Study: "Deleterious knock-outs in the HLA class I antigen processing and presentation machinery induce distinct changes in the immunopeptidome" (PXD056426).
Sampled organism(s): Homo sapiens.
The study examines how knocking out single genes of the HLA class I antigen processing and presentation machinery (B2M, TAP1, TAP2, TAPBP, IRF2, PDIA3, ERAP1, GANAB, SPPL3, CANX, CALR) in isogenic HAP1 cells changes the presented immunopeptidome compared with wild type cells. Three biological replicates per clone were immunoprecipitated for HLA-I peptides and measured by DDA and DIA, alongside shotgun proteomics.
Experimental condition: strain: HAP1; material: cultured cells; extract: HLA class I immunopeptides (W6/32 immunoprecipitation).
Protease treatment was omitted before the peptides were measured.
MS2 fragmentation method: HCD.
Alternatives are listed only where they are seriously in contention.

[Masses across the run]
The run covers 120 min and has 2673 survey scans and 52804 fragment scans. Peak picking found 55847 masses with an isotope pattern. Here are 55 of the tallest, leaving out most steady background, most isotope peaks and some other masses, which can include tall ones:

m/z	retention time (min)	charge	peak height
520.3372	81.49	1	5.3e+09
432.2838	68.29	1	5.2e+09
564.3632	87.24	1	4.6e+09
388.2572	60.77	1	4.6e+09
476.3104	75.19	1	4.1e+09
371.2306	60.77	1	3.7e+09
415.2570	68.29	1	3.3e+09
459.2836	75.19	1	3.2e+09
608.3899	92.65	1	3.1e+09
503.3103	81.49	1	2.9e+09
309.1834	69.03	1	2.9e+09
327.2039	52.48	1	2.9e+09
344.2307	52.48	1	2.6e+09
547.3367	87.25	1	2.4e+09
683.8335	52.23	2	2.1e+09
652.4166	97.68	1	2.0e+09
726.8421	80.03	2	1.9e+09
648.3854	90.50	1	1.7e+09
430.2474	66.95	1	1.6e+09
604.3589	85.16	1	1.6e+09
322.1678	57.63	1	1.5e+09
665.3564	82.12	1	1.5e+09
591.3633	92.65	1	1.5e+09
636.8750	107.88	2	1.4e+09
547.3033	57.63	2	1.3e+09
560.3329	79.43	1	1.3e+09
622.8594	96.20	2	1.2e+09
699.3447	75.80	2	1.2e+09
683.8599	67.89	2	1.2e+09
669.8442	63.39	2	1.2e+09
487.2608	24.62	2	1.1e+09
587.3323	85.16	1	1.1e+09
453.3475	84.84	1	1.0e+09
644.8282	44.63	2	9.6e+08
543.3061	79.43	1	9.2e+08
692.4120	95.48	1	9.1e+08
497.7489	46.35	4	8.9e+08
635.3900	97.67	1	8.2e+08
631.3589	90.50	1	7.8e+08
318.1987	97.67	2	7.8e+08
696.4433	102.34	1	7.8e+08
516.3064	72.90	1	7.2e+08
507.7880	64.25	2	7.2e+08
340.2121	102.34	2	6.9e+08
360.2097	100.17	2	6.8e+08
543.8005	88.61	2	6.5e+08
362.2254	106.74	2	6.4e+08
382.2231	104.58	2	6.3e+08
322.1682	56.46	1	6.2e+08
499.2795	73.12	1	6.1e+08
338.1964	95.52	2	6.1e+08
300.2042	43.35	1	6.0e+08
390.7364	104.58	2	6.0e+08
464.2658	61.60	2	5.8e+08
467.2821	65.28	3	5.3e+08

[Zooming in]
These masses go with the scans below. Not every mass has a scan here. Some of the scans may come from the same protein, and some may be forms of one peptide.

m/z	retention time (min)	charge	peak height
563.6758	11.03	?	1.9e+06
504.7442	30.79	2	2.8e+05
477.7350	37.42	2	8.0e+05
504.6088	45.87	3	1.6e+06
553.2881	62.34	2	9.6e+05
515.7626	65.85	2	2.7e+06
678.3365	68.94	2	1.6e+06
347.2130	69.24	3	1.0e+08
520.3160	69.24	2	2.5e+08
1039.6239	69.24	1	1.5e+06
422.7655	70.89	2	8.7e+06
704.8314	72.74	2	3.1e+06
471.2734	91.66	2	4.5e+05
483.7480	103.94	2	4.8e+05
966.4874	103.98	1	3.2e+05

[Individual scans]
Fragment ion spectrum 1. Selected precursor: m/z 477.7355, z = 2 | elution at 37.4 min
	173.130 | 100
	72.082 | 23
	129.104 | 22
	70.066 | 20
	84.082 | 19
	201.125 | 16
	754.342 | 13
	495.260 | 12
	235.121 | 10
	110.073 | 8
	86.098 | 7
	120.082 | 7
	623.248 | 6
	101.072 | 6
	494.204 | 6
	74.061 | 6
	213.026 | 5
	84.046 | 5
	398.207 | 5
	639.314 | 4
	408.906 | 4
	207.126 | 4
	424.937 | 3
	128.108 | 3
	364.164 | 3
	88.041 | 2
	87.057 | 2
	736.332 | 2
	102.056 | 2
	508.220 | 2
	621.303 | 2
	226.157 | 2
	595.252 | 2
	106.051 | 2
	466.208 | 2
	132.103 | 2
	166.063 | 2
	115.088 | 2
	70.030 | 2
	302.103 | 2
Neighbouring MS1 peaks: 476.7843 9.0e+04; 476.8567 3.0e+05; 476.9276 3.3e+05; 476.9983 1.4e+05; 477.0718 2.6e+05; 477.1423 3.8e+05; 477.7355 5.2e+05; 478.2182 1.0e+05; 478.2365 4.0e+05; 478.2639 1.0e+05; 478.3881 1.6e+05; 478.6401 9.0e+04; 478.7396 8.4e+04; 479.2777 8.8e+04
Fragment matches: [(132.103, "y1+"), (398.207, "y3+"), (495.260, "y4+"), (639.314, "y6+"), (754.342, "y7+"), (201.125, "b2+"), (621.303, "y6-H2O+"), (736.332, "y7-H2O+"), (74.061, "a1+"), (173.130, "a2+"), (207.126, "int PH-CO"), (235.121, "int PH"), (364.164, "int PHE"), (70.066, "P immonium"), (72.082, "V immonium"), (84.046, "E-H2O immonium"), (86.098, "L/I immonium"), (88.041, "D immonium"), (102.056, "E immonium"), (110.073, "H immonium")]
Proposed sequence: TVDGSPHEL, probability 99%

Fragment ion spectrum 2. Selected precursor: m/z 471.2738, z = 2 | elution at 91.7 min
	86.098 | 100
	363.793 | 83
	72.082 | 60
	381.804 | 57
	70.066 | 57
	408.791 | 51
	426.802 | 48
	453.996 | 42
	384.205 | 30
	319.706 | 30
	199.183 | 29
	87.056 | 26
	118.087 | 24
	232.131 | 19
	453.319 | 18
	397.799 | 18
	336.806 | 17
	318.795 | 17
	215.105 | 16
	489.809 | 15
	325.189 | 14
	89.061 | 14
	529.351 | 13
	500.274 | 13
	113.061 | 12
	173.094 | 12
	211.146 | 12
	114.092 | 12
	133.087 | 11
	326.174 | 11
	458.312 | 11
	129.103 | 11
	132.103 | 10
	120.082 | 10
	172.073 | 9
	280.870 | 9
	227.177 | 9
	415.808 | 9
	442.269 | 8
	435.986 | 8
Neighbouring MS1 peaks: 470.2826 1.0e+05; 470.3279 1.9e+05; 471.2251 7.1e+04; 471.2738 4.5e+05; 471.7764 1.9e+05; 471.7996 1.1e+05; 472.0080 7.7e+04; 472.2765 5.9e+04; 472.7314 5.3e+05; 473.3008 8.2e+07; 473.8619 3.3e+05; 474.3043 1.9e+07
Fragment matches: [(118.087, "y1+"), (232.131, "y2+"), (442.269, "y4+"), (227.177, "b2+"), (500.274, "b5+"), (215.105, "y2-NH3+"), (199.183, "a2+"), (325.189, "int PLN"), (70.066, "P immonium"), (72.082, "V immonium"), (86.098, "L/I immonium"), (87.056, "N immonium")]
Proposed sequence: LLDSAPLNV, probability 99%

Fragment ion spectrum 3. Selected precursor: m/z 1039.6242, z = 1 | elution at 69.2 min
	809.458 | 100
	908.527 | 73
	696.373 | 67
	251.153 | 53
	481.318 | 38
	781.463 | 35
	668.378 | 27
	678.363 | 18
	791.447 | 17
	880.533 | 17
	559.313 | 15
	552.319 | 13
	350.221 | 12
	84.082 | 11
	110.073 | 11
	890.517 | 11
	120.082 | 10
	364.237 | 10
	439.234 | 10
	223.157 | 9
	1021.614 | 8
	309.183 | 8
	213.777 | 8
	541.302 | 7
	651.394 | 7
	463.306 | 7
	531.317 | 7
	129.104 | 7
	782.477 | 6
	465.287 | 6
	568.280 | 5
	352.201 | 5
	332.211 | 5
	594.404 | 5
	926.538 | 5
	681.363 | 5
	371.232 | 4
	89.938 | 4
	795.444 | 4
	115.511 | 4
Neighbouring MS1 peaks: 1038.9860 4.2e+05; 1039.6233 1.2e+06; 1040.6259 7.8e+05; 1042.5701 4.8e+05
Fragment matches: [(481.318, "y4+"), (594.404, "y5+"), (782.477, "y7+"), (559.313, "b5+"), (696.373, "b6+"), (809.458, "b7+"), (908.527, "b8+"), (463.306, "y4-H2O+"), (541.302, "b5-H2O+"), (678.363, "b6-H2O+"), (791.447, "b7-H2O+"), (890.517, "b8-H2O+"), (531.317, "a5+"), (668.378, "a6+"), (781.463, "a7+"), (880.533, "a8+"), (1021.614, "precursor-H2O+"), (223.157, "int LH-CO"), (251.153, "int LH"), (350.221, "int HLV"), (352.201, "int TLH"), (364.237, "int LHL"), (439.234, "int STLH"), (465.287, "int TLHL"), (84.082, "K-NH3 immonium"), (110.073, "H immonium")]
Proposed sequence: KESTLHLVL, probability 99%

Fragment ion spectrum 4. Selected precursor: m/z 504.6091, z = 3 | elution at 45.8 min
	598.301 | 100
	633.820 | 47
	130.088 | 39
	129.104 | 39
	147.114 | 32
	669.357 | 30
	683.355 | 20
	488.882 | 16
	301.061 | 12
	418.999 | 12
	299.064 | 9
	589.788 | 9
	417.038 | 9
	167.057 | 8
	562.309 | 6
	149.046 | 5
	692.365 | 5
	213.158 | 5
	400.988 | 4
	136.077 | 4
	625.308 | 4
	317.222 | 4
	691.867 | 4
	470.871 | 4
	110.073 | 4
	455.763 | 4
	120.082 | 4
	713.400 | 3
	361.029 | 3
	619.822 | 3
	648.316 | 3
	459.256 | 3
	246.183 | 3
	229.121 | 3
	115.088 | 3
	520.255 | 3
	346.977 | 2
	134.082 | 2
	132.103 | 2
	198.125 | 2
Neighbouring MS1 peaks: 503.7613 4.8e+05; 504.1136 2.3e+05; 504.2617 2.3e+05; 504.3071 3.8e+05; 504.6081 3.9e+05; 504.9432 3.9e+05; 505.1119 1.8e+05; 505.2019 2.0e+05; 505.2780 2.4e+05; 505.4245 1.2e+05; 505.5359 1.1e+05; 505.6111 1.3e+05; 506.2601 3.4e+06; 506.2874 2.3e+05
Fragment matches: [(147.114, "y1+"), (246.183, "y2+"), (317.222, "y3+"), (520.255, "b4+"), (648.316, "b5+"), (459.256, "b7++"), (598.301, "b9++"), (633.820, "b10++"), (683.355, "b11++"), (129.104, "y1-H2O+"), (130.088, "y1-NH3+"), (669.357, "y11-H2O++"), (589.788, "b9-NH3++"), (625.308, "b10-NH3++"), (120.082, "F immonium"), (136.077, "Y immonium")]
Proposed sequence: REFSQIRYDAVK, probability 99%

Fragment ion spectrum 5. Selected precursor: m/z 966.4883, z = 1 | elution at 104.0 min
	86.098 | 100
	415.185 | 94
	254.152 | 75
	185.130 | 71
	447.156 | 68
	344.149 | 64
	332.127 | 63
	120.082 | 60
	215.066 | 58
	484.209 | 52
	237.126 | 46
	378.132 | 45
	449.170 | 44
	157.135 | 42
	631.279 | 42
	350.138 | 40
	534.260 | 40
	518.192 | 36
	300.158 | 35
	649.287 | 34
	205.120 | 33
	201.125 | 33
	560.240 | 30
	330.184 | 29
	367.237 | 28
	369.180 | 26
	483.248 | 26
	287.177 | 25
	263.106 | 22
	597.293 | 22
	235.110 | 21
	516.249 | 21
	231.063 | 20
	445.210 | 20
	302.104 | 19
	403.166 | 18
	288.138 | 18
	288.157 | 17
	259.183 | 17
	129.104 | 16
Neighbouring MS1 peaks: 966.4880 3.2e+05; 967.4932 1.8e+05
Fragment matches: [(205.120, "y2+"), (185.130, "b2+"), (300.158, "b3+"), (415.185, "b4+"), (649.287, "b6+"), (631.279, "b6-H2O+"), (157.135, "a2+"), (288.157, "int SIS"), (332.127, "int DFS-H2O"), (344.149, "int LDD"), (350.138, "int DFS"), (378.132, "int DDF"), (86.098, "L/I immonium"), (120.082, "F immonium")]
Proposed sequence: ALDDFSISV, probability 98%

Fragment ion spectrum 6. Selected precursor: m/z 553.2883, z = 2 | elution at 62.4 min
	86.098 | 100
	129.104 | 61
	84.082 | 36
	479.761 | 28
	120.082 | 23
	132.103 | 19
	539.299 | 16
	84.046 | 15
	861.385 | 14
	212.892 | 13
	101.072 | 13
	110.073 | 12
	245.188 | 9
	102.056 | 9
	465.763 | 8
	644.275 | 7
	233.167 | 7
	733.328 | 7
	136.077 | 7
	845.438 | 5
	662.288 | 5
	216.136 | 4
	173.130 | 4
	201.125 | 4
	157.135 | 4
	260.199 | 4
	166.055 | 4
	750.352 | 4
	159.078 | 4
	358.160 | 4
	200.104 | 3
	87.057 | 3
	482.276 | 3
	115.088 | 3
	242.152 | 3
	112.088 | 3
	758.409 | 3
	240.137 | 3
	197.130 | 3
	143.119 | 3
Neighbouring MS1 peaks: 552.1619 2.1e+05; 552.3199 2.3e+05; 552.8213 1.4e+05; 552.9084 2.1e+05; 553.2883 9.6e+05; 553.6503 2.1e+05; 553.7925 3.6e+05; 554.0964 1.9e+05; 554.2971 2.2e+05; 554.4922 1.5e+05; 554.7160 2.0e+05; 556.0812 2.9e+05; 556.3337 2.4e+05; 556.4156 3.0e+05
Fragment matches: [(132.103, "y1+"), (245.188, "y2+"), (662.288, "b6+"), (733.328, "b7+"), (861.385, "b8+"), (644.275, "b6-H2O+"), (358.160, "b7-H2O++"), (84.046, "E-H2O immonium"), (84.082, "K-NH3 immonium"), (86.098, "L/I immonium"), (101.072, "Q immonium"), (102.056, "E immonium")]
Proposed sequence: KMDEASAQLL, probability 90%

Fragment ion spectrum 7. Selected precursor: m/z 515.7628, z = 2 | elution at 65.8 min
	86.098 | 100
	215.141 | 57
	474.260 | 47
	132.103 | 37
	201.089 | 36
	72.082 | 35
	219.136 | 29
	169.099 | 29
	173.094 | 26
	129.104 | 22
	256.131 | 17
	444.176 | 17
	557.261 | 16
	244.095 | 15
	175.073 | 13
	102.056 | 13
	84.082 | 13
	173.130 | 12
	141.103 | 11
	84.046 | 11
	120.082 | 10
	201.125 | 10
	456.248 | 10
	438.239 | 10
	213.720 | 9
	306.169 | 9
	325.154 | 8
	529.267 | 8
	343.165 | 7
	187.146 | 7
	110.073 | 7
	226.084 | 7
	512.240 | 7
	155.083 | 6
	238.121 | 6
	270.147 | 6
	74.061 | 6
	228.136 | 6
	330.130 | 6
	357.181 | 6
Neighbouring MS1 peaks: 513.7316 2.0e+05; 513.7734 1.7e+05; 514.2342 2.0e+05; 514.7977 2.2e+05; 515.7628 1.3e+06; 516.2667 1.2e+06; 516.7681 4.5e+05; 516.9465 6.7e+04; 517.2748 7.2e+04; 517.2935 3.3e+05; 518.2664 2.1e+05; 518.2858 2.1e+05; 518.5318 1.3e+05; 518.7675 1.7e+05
Fragment matches: [(132.103, "y1+"), (219.136, "y2+"), (306.169, "y3+"), (474.260, "y5+"), (201.089, "b2+"), (330.130, "b3+"), (444.176, "b4+"), (557.261, "b5+"), (201.125, "y2-H2O+"), (456.248, "y5-H2O+"), (173.094, "a2+"), (529.267, "a5+"), (141.103, "int PA-CO"), (169.099, "int PA"), (175.073, "int SS"), (226.084, "int EN-H2O"), (228.136, "int NI"), (238.121, "int PAS-H2O"), (244.095, "int EN"), (256.131, "int PAS"), (343.165, "int PASS"), (357.181, "int ENI"), (84.046, "E-H2O immonium"), (86.098, "L/I immonium"), (102.056, "E immonium")]
Proposed sequence: AEENIPASSL, probability 99%

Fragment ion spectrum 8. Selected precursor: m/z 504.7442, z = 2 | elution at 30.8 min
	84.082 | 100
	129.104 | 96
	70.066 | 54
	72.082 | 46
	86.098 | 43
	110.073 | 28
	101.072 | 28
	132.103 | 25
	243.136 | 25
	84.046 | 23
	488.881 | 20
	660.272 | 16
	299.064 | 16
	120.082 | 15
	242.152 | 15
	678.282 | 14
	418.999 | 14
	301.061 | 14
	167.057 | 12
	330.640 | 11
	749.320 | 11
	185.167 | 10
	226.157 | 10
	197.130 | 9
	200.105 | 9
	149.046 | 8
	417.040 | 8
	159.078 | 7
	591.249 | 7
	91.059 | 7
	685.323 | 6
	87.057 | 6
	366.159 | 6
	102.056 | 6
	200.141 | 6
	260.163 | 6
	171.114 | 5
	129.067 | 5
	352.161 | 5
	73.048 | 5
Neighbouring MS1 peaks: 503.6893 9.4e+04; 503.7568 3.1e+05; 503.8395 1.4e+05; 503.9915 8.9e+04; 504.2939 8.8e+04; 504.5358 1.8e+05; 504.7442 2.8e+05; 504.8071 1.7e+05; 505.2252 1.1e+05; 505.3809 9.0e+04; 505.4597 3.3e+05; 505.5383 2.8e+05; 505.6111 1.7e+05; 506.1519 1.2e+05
Fragment matches: [(132.103, "y1+"), (260.163, "y2+"), (591.249, "b5+"), (678.282, "b6+"), (749.320, "b7+"), (242.152, "y2-H2O+"), (243.136, "y2-NH3+"), (660.272, "b6-H2O+"), (330.640, "b6-H2O++"), (685.323, "b7-CH4SO+"), (366.159, "b7-H2O++"), (84.046, "E-H2O immonium"), (84.082, "K-NH3 immonium"), (86.098, "L/I immonium"), (101.072, "Q immonium"), (102.056, "E immonium")]
Proposed sequence: KM[Oxidation]DEASAQL, probability 99%

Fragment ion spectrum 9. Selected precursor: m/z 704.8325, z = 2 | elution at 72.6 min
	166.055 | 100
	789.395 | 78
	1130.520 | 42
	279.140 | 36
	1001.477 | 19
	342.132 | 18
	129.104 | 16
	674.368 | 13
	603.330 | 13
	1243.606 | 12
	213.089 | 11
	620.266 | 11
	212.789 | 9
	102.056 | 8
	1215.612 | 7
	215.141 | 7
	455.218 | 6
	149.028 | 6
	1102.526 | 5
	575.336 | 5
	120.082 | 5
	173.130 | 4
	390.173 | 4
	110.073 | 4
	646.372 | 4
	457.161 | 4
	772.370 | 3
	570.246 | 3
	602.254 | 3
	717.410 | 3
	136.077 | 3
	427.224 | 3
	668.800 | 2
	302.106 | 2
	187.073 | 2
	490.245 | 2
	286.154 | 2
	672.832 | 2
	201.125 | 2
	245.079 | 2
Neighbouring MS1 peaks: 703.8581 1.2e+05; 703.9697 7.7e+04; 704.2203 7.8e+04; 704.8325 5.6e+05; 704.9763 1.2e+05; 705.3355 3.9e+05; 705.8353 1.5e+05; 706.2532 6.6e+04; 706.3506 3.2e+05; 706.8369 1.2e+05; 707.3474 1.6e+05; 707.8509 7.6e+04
Fragment matches: [(166.055, "y1+"), (279.140, "y2+"), (620.266, "y5+"), (286.154, "b2+"), (490.245, "b4+"), (603.330, "b5+"), (674.368, "b6+"), (789.395, "b7+"), (1001.477, "b9+"), (1130.520, "b10+"), (1243.606, "b11+"), (215.141, "y2-CH4SO+"), (390.173, "y3-H2O+"), (602.254, "y5-H2O+"), (772.370, "b7-NH3+"), (575.336, "a5+"), (646.372, "a6+"), (1102.526, "a10+"), (1215.612, "a11+"), (672.832, "precursor-CH4SO++"), (187.073, "int AD"), (213.089, "int DP"), (245.079, "int DE"), (342.132, "int PDE"), (455.218, "int PDEI"), (457.161, "int DPDE"), (102.056, "E immonium"), (120.082, "F immonium")]
Proposed sequence: REFGIADPDEIM[Oxidation], probability 99%

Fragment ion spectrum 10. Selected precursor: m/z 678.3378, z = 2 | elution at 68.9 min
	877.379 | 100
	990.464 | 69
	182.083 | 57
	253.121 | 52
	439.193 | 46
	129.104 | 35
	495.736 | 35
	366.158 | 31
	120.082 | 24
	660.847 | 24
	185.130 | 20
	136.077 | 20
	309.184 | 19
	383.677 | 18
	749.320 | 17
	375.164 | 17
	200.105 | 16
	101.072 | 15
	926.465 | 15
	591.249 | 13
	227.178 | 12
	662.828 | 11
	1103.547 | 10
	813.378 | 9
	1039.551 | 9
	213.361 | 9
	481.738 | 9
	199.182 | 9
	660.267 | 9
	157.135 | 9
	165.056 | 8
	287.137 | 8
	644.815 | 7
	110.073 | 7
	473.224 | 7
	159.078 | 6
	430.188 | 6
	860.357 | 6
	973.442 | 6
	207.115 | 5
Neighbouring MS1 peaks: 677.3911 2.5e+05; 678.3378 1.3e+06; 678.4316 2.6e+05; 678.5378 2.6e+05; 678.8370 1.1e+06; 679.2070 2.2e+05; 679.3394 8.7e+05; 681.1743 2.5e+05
Fragment matches: [(182.083, "y1+"), (253.121, "y2+"), (591.249, "b5+"), (749.320, "b7+"), (375.164, "b7++"), (877.379, "b8+"), (439.193, "b8++"), (990.464, "b9+"), (495.736, "b9++"), (1103.547, "b10+"), (660.267, "b6-H2O+"), (366.158, "b7-H2O++"), (813.378, "b8-CH4SO+"), (860.357, "b8-NH3+"), (430.188, "b8-H2O++"), (926.465, "b9-CH4SO+"), (973.442, "b9-NH3+"), (1039.551, "b10-CH4SO+"), (157.135, "int LA-CO"), (159.078, "int AS"), (185.130, "int LA"), (199.182, "int LL-CO"), (200.105, "int AQ"), (227.178, "int LL"), (287.137, "int SAQ"), (101.072, "Q immonium"), (136.077, "Y immonium")]
Proposed sequence: KM[Oxidation]DEASAQLLAY, probability 95%

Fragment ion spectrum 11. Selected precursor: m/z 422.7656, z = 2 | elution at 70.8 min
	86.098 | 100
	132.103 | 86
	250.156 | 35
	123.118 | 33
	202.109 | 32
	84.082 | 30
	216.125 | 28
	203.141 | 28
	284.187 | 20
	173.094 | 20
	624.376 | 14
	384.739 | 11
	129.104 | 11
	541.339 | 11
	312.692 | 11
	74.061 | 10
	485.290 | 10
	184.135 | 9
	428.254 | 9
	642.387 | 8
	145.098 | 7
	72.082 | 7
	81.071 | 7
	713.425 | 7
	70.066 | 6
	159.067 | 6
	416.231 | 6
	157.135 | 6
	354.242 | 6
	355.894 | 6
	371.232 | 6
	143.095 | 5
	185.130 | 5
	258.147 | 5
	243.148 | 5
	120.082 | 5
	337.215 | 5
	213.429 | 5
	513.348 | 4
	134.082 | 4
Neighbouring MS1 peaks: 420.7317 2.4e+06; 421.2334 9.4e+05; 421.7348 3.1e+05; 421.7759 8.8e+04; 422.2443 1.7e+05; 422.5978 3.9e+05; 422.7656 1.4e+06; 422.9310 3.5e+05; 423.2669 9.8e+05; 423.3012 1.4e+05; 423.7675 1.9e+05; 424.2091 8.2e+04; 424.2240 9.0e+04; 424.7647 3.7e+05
Fragment matches: [(132.103, "y1+"), (203.141, "y2+"), (258.147, "b2+"), (371.232, "b3+"), (428.254, "b4+"), (541.339, "b5+"), (642.387, "b6+"), (713.425, "b7+"), (185.130, "y2-H2O+"), (624.376, "b6-H2O+"), (312.692, "b6-H2O++"), (513.348, "a5+"), (145.098, "int TA-CO"), (173.094, "int TA"), (74.061, "T immonium"), (84.082, "K-NH3 immonium"), (86.098, "L/I immonium")]
Proposed sequence: KELGITAL, probability 90%

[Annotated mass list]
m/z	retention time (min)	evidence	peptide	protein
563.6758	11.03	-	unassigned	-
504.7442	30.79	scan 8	KM[Oxidation]DEASAQL	MANSC1
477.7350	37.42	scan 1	TVDGSPHEL	STRN4
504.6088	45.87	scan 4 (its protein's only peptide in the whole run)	REFSQIRYDAVK	COX16 (rests on one peptide)
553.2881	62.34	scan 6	KMDEASAQLL	MANSC1
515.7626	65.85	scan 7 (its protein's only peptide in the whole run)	AEENIPASSL	INTS6 (rests on one peptide)
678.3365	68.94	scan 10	KM[Oxidation]DEASAQLLAY	MANSC1
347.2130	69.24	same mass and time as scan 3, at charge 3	KESTLHLVL	UBA52 (or a close relative)
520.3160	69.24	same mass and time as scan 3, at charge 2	KESTLHLVL	UBA52 (or a close relative)
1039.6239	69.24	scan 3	KESTLHLVL	UBA52 (or a close relative)
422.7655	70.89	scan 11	KELGITAL	-
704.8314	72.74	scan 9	REFGIADPDEIM[Oxidation]	ACOX1
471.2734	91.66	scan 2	LLDSAPLNV	WDR36
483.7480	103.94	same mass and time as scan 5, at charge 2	ALDDFSISV	WDR36
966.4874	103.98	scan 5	ALDDFSISV	WDR36

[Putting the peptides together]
- Scans 2 and 5: 2 peptides of WD repeat-containing protein 36 (WDR36, Q8NI36). These scans cover residues 542-550 and 605-613 of its 895 residues.
- Scans 6, 8 and 10: 3 peptides of MANSC domain-containing protein 1 (MANSC1, Q9H8J5). These scans cover residues 187-198 of its 431 residues.